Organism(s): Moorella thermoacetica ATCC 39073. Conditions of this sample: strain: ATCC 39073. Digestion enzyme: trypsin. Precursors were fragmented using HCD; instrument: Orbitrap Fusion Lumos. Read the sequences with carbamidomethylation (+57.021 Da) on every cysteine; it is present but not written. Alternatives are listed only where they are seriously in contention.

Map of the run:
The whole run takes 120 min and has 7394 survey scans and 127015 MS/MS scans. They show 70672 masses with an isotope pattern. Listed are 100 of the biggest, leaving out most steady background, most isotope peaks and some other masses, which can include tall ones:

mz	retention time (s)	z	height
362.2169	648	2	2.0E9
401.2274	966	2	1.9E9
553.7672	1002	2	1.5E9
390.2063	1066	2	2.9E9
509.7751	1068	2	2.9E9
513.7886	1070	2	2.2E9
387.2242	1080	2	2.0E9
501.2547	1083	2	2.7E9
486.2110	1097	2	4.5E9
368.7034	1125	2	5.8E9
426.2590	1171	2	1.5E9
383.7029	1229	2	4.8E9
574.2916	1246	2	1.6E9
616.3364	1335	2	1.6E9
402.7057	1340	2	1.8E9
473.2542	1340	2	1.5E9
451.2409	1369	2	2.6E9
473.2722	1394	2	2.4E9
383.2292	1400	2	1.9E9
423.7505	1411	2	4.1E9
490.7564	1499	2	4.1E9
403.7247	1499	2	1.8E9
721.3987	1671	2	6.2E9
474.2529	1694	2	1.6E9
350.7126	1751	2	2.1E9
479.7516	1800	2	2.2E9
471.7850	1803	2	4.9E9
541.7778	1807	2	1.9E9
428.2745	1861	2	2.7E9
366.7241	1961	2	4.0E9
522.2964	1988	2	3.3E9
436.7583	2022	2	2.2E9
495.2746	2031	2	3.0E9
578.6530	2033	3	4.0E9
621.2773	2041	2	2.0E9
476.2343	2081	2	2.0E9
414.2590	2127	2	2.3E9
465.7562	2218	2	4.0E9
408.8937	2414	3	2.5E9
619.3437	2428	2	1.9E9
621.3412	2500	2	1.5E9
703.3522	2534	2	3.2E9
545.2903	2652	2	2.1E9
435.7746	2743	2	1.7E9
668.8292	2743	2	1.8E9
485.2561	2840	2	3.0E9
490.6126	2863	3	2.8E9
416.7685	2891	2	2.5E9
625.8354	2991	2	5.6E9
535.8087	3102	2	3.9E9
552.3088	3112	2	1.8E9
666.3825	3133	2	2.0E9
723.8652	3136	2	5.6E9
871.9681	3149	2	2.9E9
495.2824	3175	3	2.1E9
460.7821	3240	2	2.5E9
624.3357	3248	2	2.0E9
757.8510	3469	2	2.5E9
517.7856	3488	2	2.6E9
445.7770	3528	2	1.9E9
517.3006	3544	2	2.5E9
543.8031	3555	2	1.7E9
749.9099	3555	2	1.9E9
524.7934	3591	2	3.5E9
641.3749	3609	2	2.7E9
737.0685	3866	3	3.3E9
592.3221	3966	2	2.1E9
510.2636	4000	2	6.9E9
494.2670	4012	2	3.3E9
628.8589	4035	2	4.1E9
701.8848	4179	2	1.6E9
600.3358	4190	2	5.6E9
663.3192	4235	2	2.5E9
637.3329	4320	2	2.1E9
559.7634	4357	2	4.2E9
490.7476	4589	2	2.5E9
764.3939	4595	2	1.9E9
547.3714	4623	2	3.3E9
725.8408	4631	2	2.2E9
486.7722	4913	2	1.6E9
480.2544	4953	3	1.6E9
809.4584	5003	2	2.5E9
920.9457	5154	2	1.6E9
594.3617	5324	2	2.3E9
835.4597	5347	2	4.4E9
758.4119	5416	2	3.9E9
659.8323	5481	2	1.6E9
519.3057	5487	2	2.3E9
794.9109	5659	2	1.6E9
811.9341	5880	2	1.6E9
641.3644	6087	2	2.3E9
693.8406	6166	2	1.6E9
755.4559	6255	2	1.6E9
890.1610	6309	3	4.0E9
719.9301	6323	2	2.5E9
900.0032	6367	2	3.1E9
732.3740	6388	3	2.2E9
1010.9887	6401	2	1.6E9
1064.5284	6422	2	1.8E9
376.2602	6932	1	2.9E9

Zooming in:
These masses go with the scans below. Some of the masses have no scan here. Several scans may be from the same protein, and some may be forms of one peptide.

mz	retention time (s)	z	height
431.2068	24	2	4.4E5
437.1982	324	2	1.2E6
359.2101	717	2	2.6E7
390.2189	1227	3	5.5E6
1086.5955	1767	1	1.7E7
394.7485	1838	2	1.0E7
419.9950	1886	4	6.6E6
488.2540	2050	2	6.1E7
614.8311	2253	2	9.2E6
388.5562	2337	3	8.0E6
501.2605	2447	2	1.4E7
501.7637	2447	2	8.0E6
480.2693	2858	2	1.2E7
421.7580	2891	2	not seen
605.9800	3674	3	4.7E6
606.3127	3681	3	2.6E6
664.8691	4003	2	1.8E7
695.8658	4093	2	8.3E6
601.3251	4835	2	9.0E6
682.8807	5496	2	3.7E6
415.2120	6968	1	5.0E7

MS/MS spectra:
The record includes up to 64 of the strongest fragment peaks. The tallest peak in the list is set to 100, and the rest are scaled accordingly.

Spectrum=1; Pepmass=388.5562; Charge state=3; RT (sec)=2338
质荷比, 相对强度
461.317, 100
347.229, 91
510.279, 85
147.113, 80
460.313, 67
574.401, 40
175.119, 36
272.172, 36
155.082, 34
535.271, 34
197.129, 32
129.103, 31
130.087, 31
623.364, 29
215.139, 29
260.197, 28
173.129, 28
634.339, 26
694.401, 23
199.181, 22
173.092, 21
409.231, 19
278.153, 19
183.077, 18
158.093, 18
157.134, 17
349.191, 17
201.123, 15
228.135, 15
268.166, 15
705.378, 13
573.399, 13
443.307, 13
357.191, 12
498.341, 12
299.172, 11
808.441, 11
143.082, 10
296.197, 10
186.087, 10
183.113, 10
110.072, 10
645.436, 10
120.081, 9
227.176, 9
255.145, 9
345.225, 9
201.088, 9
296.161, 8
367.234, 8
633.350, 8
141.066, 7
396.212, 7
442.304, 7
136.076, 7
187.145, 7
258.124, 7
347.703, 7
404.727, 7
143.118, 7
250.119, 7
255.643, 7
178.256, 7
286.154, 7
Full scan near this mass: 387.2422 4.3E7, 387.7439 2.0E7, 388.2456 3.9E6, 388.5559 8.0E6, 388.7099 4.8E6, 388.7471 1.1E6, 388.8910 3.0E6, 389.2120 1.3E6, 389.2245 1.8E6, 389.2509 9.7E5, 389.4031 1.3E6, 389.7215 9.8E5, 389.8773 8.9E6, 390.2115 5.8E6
Peak identities: y(1) +R 175.119 | y(2) +P 272.172 | y(3) +H 409.231 | y(4) +T 510.279 | y(4)^2 255.643 | y(5) +I 623.364 | y(6) +A 694.401 | y(6)^2 347.703 | y(7) +N 808.441 | y(7)^2 404.727 | y(1)-NH3 158.093 | y(2)-NH3 255.145 | y(7)-NH3^2 396.212 | a(2) 215.139 | int. LNA 299.172 | immonium H 110.072
Proposed sequence: ELLNAITHPR
Certainty: 0.99
Probable co-eluting peptide: AAVWAMK (2+), giving b(2) 143.082 | y(1) 147.113 | y(2) 278.153 | y(3) 349.191 | y(4) 535.271 | y(5) 634.339 | y(6) 705.378

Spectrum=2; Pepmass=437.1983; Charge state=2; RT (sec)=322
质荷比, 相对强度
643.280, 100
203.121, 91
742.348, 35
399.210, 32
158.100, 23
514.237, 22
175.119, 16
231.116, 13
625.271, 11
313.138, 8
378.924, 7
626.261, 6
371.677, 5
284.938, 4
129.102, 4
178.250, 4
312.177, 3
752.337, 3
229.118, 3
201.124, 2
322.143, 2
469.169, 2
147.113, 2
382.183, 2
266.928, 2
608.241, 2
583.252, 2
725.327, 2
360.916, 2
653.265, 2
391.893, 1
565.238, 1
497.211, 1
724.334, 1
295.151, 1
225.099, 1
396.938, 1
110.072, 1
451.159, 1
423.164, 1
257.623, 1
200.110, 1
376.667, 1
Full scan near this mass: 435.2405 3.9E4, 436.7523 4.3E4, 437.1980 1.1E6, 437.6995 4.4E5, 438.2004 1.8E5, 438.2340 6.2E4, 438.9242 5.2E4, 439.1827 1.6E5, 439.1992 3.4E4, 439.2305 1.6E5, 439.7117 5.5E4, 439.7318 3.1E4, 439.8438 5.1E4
Peak identities: y(1) +R 175.119 | y(2) +H 312.177 | y(3) +S 399.210 | y(4) +D 514.237 | y(4)^2 257.623 | y(5) +E 643.280 | y(5)^2 322.143 | y(6) +V 742.348 | y(6)^2 371.677 | b(2) +MV 231.116 | y(2)-NH3 295.151 | y(3)-NH3 382.183 | y(4)-NH3 497.211 | y(5)-H2O 625.271 | y(5)-H2O^2 313.138 | y(6)-H2O 724.334 | y(6)-NH3 725.327 | a(2) 203.121 | int. VE-CO 201.124 | int. SH 225.099 | int. VE 229.118 | int. EDSH 469.169 | immonium H 110.072
Proposed sequence: MVEDSHR
Certainty: 0.99

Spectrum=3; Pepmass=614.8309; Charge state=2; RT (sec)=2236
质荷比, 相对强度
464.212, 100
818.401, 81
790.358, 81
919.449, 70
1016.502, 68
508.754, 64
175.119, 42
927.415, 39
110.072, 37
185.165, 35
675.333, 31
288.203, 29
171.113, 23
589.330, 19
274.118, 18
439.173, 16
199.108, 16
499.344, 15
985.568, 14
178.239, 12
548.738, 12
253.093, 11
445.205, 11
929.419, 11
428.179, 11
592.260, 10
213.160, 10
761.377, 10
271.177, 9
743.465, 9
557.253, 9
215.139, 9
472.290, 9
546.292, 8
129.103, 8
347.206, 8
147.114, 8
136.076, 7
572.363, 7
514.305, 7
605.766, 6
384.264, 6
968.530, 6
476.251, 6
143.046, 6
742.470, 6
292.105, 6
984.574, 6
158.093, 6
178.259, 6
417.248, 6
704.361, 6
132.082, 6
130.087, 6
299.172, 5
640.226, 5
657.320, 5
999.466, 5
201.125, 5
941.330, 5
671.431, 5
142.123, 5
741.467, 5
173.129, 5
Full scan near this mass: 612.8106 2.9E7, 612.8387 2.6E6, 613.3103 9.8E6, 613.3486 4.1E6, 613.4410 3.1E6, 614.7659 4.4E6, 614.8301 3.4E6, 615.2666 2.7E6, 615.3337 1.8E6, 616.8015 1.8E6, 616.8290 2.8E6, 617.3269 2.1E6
Peak identities: y(1) +R 175.119 | y(3) +AT 347.206 | y(4) +E 476.251 | y(5) +L 589.330 | y(6) +D 704.361 | y(7) +G 761.377 | y(8) +G 818.401 | y(9) +T 919.449 | y(10) +P 1016.502 | y(10)^2 508.754 | b(2) +VI 213.160 | y(1)-NH3 158.093 | a(2) 185.165 | int. PTGGD 428.179
Proposed sequence: VIPTGGDLEATR
Certainty: 0.99
Probable co-eluting peptide: DWHDEEELR (2+), giving y(2) 288.203 | y(3) 417.248 | b(3) 439.173 | y(4) 546.292 | y(5) 675.333 | y(6) 790.358 | y(7) 927.415 | b(7) 941.330

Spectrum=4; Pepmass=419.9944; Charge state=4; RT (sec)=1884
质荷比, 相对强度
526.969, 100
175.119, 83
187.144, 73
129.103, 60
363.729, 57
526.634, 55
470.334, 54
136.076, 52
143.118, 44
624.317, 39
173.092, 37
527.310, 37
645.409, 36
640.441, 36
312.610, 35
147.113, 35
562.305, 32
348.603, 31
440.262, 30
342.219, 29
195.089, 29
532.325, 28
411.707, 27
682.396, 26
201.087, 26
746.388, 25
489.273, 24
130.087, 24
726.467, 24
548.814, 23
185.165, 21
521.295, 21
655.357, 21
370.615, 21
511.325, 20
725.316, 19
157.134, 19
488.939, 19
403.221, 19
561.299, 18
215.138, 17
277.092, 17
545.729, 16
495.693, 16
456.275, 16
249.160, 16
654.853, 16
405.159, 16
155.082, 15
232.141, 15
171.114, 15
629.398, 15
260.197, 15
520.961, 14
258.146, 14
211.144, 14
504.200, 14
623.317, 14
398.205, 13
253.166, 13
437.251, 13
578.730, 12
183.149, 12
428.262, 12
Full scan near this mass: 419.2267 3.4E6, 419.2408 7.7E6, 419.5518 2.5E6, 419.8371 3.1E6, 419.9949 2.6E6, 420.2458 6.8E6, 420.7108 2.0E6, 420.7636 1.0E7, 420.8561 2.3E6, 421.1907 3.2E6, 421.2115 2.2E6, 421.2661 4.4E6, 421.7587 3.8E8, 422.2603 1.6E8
Peak identities: y(1) +R 175.119 | y(6)^2 342.219 | y(8)^2 +LD 456.275 | y(10)^2 +GQ 548.814 | y(12)^2 +PD 654.853 | y(13)^3 +R 488.939 | y(14)^3 +L 526.634 | a(2) 185.165 | y(13)^3 13C 489.273 | y(14)^3 13C 526.969 | y(12)^2 13C 655.357
Proposed sequence: VLRPDGQLDRPALAR
Certainty: 0.85
Competing matches: other (confidence 0.15)

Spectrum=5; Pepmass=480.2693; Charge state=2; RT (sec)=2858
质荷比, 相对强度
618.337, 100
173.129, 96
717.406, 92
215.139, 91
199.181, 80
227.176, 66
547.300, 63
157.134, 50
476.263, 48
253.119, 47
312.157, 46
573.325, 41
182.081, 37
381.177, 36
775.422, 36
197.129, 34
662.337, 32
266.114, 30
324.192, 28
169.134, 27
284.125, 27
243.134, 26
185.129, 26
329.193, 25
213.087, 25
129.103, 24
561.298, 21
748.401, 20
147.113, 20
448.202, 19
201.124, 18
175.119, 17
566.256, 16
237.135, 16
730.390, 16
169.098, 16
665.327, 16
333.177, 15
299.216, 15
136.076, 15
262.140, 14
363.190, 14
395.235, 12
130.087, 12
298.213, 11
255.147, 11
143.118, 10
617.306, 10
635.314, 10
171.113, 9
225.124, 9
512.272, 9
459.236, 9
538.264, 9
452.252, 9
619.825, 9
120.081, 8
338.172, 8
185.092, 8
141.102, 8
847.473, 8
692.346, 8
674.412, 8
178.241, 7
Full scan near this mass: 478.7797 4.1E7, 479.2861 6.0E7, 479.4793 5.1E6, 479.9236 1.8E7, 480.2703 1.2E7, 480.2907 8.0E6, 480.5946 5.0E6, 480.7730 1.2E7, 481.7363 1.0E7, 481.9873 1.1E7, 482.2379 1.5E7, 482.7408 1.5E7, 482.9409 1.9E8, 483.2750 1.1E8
Peak identities: y(1) +R 175.119 | y(3) +GP 329.193 | y(4) +F 476.263 | y(5) +A 547.300 | y(6) +A 618.337 | y(7) +V 717.406 | b(2) +EI 243.134 | y(2)-NH3 255.147 | y(4)-NH3 459.236 | b(2)-H2O 225.124 | b(3)-H2O 324.192 | a(2) 215.139 | immonium F 120.081
Proposed sequence: EIVAAFGPR
Certainty: 0.99
Probable co-eluting peptide: ALLTLDGEK (2+), giving y(1) 147.113 | b(2) 185.129 | b(3) 298.213 | y(3) 333.177 | y(4) 448.202 | y(6) 662.337 | y(7) 775.422

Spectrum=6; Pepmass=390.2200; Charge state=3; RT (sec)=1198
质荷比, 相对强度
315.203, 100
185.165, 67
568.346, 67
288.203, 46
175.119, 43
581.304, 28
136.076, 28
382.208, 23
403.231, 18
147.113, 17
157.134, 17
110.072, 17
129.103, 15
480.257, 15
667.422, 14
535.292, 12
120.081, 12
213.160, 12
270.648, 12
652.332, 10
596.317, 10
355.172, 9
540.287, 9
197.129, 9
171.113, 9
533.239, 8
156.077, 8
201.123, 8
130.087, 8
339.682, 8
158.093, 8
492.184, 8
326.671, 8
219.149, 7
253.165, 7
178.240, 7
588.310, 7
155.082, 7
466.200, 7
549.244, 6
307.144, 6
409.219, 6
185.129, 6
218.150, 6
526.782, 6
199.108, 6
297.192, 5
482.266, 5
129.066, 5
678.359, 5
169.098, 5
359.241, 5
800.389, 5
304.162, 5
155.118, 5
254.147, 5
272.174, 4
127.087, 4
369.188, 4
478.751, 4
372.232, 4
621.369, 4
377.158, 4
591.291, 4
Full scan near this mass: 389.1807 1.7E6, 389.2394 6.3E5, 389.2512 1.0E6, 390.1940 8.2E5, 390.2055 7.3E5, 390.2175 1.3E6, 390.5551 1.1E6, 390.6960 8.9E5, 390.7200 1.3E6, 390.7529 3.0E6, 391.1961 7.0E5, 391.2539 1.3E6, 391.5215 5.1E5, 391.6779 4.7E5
Peak identities: y(1) +R 175.119 | y(3) +LD 403.231 | y(5) +GQ 588.310 | y(7) +PD 800.389 | y(8)^2 +R 478.751 | y(9)^2 +L 535.292 | b(2) +VL 213.160 | y(1)-NH3 158.093 | y(9)-NH3^2 526.782 | a(2) 185.165 | int. RPD 369.188
Proposed sequence: VLRPDGQLDR
Certainty: 0.98

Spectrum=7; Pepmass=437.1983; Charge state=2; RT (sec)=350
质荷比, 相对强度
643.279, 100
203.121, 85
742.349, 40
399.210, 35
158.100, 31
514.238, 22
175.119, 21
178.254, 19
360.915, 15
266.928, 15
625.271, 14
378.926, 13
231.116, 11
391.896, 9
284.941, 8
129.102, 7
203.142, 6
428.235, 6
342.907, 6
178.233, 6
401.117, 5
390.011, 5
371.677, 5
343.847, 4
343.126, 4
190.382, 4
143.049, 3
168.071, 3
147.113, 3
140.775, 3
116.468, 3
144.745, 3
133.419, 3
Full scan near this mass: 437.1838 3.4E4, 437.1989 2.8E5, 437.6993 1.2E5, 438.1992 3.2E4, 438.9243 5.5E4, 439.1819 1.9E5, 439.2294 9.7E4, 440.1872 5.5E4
The same precursor as scan 2 and at about the same time. Recurring here: that scan's b(2), y(1), y(3), y(4), y(5), y(6) and y(6)^2.
Peak identities: y(1) +R 175.119 | y(3) +SH 399.210 | y(4) +D 514.238 | y(5) +E 643.279 | y(6) +V 742.349 | y(6)^2 371.677 | b(2) +MV 231.116 | y(5)-H2O 625.271 | a(2) 203.121
Proposed sequence: MVEDSHR
Certainty: 0.99

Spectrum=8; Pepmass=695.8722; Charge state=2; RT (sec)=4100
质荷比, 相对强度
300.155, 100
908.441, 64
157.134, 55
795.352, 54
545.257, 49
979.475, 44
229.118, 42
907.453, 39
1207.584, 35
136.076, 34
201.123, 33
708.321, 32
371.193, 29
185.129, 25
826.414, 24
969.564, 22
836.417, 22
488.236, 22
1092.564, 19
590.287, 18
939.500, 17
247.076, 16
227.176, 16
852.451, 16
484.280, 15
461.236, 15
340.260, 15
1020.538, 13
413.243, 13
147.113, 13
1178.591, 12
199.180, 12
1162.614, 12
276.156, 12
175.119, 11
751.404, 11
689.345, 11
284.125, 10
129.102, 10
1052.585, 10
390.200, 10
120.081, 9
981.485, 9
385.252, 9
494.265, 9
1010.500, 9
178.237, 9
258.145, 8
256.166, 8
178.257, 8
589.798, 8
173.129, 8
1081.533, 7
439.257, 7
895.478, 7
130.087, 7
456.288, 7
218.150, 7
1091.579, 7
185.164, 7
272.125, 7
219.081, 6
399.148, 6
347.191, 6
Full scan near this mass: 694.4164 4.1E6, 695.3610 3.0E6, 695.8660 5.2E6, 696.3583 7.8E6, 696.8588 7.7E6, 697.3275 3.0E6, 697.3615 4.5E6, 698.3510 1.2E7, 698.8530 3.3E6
Peak identities: y(1) +K 147.113 | y(2) +E 276.156 | y(4) +GG 390.200 | y(5) +A 461.236 | y(7) +VE 689.345 | y(8) +F 836.417 | y(9) +A 907.453 | y(10) +I 1020.538 | y(11) +A 1091.579 | y(12) +A 1162.614 | b(2) +VE 229.118 | b(3) +A 300.155 | b(4) +A 371.193 | b(5) +I 484.280 | y(1)-H2O 129.102 | y(1)-NH3 130.087 | y(2)-H2O 258.145 | a(2) 201.123 | int. AAI 256.166 | int. EAA 272.125 | immonium F 120.081
Proposed sequence: VEAAIAFVEAGGEK
Certainty: 0.90

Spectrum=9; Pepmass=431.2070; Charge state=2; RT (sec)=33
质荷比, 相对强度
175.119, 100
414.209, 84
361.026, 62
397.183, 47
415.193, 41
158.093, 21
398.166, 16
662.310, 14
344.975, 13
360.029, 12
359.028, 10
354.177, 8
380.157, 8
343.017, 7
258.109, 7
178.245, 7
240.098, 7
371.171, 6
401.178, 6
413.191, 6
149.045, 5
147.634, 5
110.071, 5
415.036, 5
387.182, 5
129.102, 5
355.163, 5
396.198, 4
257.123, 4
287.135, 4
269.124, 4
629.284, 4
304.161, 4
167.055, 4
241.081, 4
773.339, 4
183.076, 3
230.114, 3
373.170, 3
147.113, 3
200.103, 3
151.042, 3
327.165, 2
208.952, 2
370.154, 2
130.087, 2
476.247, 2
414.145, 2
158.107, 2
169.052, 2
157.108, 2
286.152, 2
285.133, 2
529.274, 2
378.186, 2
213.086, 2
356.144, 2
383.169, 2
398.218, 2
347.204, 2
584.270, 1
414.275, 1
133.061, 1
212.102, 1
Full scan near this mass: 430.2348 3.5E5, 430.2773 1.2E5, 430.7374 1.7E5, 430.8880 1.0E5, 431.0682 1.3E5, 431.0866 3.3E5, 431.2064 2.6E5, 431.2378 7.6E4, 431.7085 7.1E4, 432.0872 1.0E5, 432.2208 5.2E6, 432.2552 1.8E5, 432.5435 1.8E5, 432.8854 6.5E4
Peak identities: y(1) +R 175.119 | y(3) +TA 347.204 | y(4) +E 476.247 | y(6) +GE 662.310 | b(2) +AQ 200.103 | b(3) +G 257.123 | y(1)-H2O 157.108 | y(1)-NH3 158.093 | y(4)-NH3^2 230.114 | y(7)-NH3 773.339 | b(2)-NH3 183.076 | b(3)-NH3 240.098
Proposed sequence: AQGEETAR
Certainty: 0.95

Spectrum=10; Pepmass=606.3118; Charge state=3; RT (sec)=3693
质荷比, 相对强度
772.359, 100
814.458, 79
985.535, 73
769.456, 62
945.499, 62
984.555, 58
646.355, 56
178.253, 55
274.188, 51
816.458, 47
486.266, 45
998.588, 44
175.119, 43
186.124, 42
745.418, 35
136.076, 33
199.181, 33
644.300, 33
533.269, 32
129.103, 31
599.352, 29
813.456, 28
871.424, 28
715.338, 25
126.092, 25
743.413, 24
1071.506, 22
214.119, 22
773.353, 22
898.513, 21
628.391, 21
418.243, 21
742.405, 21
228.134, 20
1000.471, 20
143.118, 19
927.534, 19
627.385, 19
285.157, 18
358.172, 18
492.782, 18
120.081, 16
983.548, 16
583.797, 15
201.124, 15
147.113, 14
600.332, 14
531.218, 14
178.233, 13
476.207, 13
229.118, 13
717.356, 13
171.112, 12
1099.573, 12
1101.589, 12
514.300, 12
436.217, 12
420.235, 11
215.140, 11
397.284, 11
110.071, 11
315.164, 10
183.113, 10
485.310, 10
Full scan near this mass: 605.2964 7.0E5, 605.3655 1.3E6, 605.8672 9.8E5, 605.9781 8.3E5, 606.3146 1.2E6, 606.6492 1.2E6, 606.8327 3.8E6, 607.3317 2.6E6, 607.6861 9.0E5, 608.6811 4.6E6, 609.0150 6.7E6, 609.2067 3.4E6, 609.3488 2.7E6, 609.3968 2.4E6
Peak identities: y(1) +R 175.119 | y(3) +KD 418.243 | y(4) +D 533.269 | y(5) +I 646.355 | y(6) +V 745.418 | y(7) +A 816.458 | y(8) +E 945.499 | y(10) +GV 1101.589 | b(5) 531.218 | b(6) +L 644.300 | b(7) +A 715.338 | b(7)^2 358.172 | b(8) +G 772.359 | b(9) +V 871.424 | b(9)^2 436.217 | b(10) +E 1000.471 | b(11) +A 1071.506 | y(5)-NH3^2 315.164 | int. AGV 228.134
Proposed sequence: RDDGSLAGVEAVIDKDR via the M+1 peak
Certainty: 0.99

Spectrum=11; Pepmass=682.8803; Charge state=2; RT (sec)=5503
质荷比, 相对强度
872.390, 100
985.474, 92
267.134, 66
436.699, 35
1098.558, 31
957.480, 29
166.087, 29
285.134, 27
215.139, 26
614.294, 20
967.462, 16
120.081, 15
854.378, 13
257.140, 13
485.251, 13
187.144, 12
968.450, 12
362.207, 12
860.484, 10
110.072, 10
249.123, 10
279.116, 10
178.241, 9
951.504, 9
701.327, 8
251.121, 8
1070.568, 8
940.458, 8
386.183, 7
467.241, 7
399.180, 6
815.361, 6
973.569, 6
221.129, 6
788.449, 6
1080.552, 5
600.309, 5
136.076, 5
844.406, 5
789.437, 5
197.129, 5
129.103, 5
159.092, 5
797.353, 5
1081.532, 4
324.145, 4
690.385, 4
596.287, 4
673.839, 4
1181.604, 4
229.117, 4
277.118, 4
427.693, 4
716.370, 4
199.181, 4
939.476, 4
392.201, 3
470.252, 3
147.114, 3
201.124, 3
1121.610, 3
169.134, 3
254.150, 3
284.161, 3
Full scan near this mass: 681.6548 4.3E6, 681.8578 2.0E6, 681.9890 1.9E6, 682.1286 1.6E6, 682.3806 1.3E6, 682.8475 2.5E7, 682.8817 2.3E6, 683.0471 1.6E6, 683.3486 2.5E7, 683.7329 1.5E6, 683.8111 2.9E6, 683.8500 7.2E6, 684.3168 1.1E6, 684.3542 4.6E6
Peak identities: y(1) +K 147.114 | y(4) +ASG 362.207 | y(8) 690.385 | y(10) +GL 860.484 | y(11) +I 973.569 | b(2) +MF 279.116 | b(3) +I 392.201 | y(1)-H2O 129.103 | a(2) 251.121 | immonium F 120.081
Proposed sequence: MFIIGLTGGIASGK
Certainty: 0.90

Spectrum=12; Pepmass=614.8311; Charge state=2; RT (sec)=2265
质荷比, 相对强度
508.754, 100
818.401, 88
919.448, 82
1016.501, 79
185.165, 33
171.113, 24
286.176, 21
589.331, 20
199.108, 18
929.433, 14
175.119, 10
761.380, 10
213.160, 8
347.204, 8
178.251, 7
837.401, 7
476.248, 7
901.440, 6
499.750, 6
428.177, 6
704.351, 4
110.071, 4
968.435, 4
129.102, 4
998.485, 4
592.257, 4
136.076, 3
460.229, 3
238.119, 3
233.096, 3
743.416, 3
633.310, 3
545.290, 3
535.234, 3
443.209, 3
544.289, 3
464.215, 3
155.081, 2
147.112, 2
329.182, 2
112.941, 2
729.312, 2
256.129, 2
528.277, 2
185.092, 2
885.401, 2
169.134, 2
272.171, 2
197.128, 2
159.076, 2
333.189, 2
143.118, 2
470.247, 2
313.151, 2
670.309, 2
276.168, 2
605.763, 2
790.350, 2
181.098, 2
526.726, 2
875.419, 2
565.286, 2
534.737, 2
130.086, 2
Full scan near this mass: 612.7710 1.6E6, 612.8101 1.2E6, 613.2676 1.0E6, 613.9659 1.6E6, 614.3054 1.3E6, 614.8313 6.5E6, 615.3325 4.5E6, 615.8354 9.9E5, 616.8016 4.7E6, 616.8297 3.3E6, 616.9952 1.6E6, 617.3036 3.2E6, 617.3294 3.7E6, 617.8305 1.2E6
The same precursor as scan 3 and at about the same time. The peaks in common include scan 3's y(4), y(5), y(6), y(7), y(8), y(9), y(10) and y(10)^2.
Peak identities: y(1) +R 175.119 | y(2) +T 276.168 | y(3) +A 347.204 | y(4) +E 476.248 | y(5) +L 589.331 | y(6) +D 704.351 | y(7) +G 761.380 | y(8) +G 818.401 | y(9) +T 919.448 | y(9)^2 460.229 | y(10) +P 1016.501 | y(10)^2 508.754 | b(2) +VI 213.160 | y(9)-H2O 901.440 | y(10)-H2O 998.485 | y(10)-H2O^2 499.750 | a(2) 185.165 | int. TG 159.076 | int. PT-CO 171.113 | int. PT-H2O 181.098 | int. PT 199.108 | int. PTG-H2O 238.119 | int. PTG 256.129 | int. PTGG 313.151 | int. PTGGD 428.177
Proposed sequence: VIPTGGDLEATR
Certainty: 0.99

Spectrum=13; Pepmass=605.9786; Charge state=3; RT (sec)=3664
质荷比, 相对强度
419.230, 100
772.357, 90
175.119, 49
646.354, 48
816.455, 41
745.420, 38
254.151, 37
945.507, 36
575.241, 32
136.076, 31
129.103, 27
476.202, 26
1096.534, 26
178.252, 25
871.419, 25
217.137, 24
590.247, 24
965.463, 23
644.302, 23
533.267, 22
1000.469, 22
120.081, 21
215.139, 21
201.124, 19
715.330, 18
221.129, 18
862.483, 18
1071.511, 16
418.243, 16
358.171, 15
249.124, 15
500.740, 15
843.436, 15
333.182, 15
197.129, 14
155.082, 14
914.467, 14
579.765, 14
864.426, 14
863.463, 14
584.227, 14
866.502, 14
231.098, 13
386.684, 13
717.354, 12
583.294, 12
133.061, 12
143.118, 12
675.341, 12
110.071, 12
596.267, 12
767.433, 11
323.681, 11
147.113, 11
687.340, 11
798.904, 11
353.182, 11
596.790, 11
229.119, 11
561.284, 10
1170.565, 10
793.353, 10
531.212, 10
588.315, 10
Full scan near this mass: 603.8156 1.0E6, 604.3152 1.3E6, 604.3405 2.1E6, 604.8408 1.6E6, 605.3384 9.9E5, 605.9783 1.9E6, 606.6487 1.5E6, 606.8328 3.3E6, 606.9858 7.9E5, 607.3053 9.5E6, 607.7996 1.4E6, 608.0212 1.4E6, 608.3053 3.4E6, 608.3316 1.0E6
Peak identities: y(1) +R 175.119 | y(3) +KD 418.243 | y(4) +D 533.267 | y(5) +I 646.354 | y(5)^2 323.681 | y(6) +V 745.420 | y(7) +A 816.455 | y(8) +E 945.507 | b(5) 531.212 | b(6) +L 644.302 | b(7) +A 715.330 | b(7)^2 358.171 | b(8) +G 772.357 | b(8)^2 386.684 | b(9) +V 871.419 | b(10) +E 1000.469 | b(10)^2 500.740 | b(11) +A 1071.511 | b(12) +V 1170.565 | a(7) 687.340 | a(9) 843.436
Proposed sequence: RDDGSLAGVEAVIDKDR
Certainty: 0.99

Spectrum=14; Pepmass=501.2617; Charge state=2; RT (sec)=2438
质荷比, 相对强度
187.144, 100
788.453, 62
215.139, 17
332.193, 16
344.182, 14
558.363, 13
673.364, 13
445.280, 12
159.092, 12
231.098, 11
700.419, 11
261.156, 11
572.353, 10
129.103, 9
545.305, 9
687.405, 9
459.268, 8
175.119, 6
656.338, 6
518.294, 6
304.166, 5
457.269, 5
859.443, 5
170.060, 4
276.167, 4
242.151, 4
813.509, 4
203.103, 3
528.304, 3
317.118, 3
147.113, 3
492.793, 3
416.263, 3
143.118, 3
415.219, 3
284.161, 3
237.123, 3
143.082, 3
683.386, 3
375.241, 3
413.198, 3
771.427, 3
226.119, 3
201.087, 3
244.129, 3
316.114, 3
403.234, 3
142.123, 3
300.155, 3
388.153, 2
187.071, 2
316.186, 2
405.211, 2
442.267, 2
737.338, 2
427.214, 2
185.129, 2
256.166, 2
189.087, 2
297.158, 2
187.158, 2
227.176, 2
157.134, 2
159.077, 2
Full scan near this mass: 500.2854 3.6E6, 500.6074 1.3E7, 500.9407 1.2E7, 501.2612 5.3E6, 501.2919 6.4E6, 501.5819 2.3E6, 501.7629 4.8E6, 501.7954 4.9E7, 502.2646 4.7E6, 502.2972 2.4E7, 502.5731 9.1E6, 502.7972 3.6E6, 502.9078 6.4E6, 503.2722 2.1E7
Peak identities: y(1) +R 175.119 | y(3) +LQ 416.263 | y(4) +E 545.305 | y(5) +Q 673.364 | y(6) +W 859.443 | b(2) +AA 143.082 | y(5)-NH3 656.338 | immonium W 159.092
Proposed sequence: AAWQELQR
Certainty: 0.90
Probable co-eluting peptide: TITEIIANK (2+), giving y(1) 147.113 | b(2) 215.139 | y(2) 261.156 | b(3) 316.186 | y(3) 332.193 | y(4) 445.280 | y(5) 558.363 | y(6) 687.405 | y(7) 788.453

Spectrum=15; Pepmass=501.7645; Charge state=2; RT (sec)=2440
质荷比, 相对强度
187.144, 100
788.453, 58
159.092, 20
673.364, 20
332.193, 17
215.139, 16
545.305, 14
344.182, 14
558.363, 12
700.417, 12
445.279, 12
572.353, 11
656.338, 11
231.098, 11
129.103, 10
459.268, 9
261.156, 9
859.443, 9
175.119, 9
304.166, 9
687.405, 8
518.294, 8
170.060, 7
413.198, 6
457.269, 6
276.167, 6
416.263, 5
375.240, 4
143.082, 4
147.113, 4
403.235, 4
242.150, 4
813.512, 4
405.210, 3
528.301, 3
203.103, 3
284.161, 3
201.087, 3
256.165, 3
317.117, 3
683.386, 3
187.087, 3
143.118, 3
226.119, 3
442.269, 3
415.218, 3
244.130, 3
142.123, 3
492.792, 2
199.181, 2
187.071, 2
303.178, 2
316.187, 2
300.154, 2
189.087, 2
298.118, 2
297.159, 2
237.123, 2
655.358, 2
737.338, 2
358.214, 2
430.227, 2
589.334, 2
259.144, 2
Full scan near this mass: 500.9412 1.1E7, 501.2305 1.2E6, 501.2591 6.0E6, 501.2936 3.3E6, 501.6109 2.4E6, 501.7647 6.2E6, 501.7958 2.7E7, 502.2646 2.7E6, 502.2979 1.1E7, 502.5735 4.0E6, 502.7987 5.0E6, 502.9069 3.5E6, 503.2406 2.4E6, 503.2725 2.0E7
Peak identities: y(1) +R 175.119 | y(2) +Q 303.178 | y(3) +L 416.263 | y(4) +E 545.305 | y(5) +Q 673.364 | y(6) +W 859.443 | y(6)^2 430.227 | b(2) +AA 143.082 | y(5)-H2O 655.358 | y(5)-NH3 656.338 | immonium W 159.092
Proposed sequence: AAWQELQR via the M+1 peak
Certainty: 0.99

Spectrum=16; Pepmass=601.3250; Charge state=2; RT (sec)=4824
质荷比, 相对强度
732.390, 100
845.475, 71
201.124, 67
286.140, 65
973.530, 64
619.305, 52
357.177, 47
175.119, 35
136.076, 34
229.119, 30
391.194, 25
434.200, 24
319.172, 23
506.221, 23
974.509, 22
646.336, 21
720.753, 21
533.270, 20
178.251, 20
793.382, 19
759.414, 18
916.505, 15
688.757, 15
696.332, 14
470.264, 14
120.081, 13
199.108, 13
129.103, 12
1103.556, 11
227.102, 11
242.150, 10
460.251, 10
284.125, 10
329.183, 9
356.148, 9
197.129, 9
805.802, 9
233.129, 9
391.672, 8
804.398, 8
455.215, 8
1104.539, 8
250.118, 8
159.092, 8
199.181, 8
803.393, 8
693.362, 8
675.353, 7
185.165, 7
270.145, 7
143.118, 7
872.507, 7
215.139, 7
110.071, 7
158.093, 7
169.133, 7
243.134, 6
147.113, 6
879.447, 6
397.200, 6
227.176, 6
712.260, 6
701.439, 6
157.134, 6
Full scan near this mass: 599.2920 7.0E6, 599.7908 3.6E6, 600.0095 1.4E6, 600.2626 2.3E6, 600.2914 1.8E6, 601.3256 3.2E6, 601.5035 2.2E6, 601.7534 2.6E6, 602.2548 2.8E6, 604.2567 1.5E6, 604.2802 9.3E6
Peak identities: y(1) +R 175.119 | y(3) +TD 391.194 | y(4) +D 506.221 | y(5) +I 619.305 | y(6) +I 732.390 | y(7) +I 845.475 | y(8) +A 916.505 | y(9) +G 973.530 | b(2) +DL 229.119 | b(3) +G 286.140 | b(4) +A 357.177 | b(5) +I 470.264 | y(1)-NH3 158.093 | a(2) 201.124 | a(4) 329.183 | int. II-CO 199.181 | int. II 227.176 | int. LGA 242.150
Proposed sequence: DLGAIIIDTDR
Certainty: 0.99

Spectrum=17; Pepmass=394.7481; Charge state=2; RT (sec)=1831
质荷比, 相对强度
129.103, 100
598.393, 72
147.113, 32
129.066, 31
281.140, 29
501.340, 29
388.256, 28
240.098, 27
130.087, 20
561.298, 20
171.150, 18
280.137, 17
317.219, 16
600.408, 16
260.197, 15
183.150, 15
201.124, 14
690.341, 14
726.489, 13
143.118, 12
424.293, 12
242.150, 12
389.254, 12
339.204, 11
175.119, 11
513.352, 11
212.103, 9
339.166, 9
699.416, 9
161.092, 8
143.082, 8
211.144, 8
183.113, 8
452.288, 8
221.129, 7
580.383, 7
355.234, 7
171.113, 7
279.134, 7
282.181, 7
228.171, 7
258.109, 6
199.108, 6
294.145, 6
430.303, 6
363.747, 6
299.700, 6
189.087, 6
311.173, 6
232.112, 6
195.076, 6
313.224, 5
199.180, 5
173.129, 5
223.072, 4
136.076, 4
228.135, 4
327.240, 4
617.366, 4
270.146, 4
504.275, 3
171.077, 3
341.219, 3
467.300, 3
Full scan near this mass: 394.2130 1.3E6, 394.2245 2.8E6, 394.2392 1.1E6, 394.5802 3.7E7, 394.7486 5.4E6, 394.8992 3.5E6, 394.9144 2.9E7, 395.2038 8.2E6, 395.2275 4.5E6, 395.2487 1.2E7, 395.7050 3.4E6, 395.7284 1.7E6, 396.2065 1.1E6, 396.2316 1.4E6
Peak identities: y(1) +K 147.113 | y(2) +L 260.197 | y(4) +GI 430.303 | y(5) +A 501.340 | y(6) +V 600.408 | b(2) +ST 189.087 | y(1)-H2O 129.103 | y(1)-NH3 130.087 | b(2)-H2O 171.077 | b(3)-H2O 270.146 | a(2) 161.092
Proposed sequence: STVAGILK
Certainty: 0.99
Probable co-eluting peptide: EQVVKPLAGLK (3+), giving b(2) 258.109 | y(3) 317.219 | y(4) 388.256 | y(6) 598.393 | y(7) 726.489

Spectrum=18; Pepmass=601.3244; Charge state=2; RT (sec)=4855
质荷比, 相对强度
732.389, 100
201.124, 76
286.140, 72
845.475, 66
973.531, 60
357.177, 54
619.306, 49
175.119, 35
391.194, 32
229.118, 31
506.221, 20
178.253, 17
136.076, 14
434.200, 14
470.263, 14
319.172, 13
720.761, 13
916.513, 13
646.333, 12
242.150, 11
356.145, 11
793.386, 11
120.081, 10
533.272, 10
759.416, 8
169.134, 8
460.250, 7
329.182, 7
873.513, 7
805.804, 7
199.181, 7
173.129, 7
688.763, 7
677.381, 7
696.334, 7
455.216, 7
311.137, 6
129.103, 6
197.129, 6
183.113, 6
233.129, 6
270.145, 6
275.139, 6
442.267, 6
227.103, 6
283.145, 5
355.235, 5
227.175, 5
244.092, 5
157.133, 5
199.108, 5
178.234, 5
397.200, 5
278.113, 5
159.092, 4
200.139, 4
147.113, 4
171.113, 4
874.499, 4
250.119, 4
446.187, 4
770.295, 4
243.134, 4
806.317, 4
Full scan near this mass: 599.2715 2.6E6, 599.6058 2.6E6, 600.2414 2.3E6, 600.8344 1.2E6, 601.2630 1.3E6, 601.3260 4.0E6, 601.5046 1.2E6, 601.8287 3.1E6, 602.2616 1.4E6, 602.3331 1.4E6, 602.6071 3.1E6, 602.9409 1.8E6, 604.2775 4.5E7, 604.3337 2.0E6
Same precursor as scan 16. Shared peaks include scan 16's y(1), y(3), y(4), y(5), y(6), y(7), y(8) and y(9).
Peak identities: y(1) +R 175.119 | y(3) +TD 391.194 | y(4) +D 506.221 | y(5) +I 619.306 | y(6) +I 732.389 | y(7) +I 845.475 | y(8) +A 916.513 | y(9) +G 973.531 | b(2) +DL 229.118 | b(3) +G 286.140 | b(4) +A 357.177 | b(5) +I 470.263 | a(2) 201.124 | a(4) 329.182 | a(5) 442.267 | int. LG 171.113 | int. II-CO 199.181 | int. II 227.175 | int. LGA 242.150 | int. LGAI 355.235
Proposed sequence: DLGAIIIDTDR
Certainty: 0.99

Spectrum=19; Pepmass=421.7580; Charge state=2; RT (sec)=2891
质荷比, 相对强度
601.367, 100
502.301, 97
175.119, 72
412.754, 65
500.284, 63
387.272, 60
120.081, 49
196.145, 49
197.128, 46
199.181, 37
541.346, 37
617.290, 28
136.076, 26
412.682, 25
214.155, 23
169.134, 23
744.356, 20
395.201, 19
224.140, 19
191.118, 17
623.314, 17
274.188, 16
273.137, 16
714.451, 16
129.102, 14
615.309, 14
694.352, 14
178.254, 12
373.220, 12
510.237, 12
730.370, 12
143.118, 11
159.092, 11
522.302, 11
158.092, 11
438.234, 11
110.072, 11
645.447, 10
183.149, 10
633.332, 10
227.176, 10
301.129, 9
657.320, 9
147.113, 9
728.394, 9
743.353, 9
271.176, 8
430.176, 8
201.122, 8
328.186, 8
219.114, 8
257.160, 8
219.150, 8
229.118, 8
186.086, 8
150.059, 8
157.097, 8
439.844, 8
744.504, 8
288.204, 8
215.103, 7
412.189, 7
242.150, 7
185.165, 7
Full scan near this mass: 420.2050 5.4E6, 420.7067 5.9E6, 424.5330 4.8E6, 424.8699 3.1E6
Peak identities: y(1) +R 175.119 | y(2) +V 274.188 | y(3) +L 387.272 | y(4) +D 502.301 | y(5) +V 601.367 | y(6) +L 714.451 | b(2) +QL 242.150 | y(1)-NH3 158.092 | y(2)-NH3 257.160 | b(2)-H2O 224.140 | b(4)-H2O 438.234 | a(2) 214.155 | parent-H2O^2 412.754 | int. LVD 328.186
Proposed sequence: QLVDLVR
Certainty: 0.99

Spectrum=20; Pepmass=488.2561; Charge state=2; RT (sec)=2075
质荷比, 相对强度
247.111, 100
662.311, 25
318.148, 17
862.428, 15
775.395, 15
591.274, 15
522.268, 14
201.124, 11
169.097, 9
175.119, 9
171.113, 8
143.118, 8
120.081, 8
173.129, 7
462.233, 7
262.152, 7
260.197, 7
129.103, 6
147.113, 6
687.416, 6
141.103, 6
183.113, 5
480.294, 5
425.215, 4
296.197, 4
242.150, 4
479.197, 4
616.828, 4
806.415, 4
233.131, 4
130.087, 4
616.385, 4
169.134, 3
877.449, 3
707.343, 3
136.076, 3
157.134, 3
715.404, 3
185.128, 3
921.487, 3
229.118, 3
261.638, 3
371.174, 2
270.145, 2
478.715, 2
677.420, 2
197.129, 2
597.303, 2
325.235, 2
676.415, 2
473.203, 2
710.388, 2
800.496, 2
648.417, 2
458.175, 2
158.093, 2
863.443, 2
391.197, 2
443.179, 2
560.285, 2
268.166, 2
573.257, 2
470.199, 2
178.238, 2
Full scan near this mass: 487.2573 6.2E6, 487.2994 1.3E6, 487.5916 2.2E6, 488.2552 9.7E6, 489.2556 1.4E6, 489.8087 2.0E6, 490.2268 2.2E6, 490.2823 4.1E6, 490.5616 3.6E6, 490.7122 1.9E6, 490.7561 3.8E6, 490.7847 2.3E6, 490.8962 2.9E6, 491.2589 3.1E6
Peak identities: y(1) +R 175.119 | y(2) +S 262.152 | y(3) +E 391.197 | y(4) +A 462.233 | y(5) +E 591.274 | y(6) +A 662.311 | y(7) +L 775.395 | y(8) +S 862.428 | b(2) +LS 201.124 | y(1)-NH3 158.093 | b(2)-H2O 183.113 | b(3)-H2O 296.197 | a(2) 173.129
Proposed sequence: LSLAEAESR
Certainty: 0.90

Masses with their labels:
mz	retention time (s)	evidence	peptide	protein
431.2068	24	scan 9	AQGEETAR	coaE
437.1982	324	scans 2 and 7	MVEDSHR	Carbamate kinase (Q2RH43)
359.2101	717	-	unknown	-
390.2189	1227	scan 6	VLRPDGQLDR	coaE
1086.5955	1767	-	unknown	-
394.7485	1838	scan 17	STVAGILK	coaE
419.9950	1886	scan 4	VLRPDGQLDRPALAR	coaE
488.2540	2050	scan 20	LSLAEAESR	coaE
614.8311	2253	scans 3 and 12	VIPTGGDLEATR	coaE
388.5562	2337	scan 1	ELLNAITHPR	coaE
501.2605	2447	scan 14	AAWQELQR	coaE
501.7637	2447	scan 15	AAWQELQR via the M+1 peak	coaE
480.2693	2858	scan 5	EIVAAFGPR	coaE
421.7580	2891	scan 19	QLVDLVR	Carbamate kinase (Q2RH43)
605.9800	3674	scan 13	RDDGSLAGVEAVIDKDR	Carbamate kinase (Q2RH43)
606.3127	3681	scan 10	RDDGSLAGVEAVIDKDR via the M+1 peak	Carbamate kinase (Q2RH43)
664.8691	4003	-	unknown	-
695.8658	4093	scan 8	VEAAIAFVEAGGEK	Carbamate kinase (Q2RH43)
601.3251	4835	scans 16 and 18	DLGAIIIDTDR	coaE
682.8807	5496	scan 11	MFIIGLTGGIASGK	coaE
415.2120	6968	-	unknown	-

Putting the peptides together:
- Scans 1, 3, 4, 5, 6, 9, 11, 12, 14, 15, 16, 17, 18 and 20: 11 peptides of Dephospho-CoA kinase (coaE, Q2RHF1). These scans cover residues 1-33, 48-71, 81-90, 150-158, 161-168, 175-186 and 191-198 of its 212 residues.
- Scans 2, 7, 8, 10, 13 and 19: 4 peptides of Carbamate kinase (Moth_1948, Q2RH43). These scans cover residues 36-42, 151-157, 200-216 and 277-290 of its 314 residues.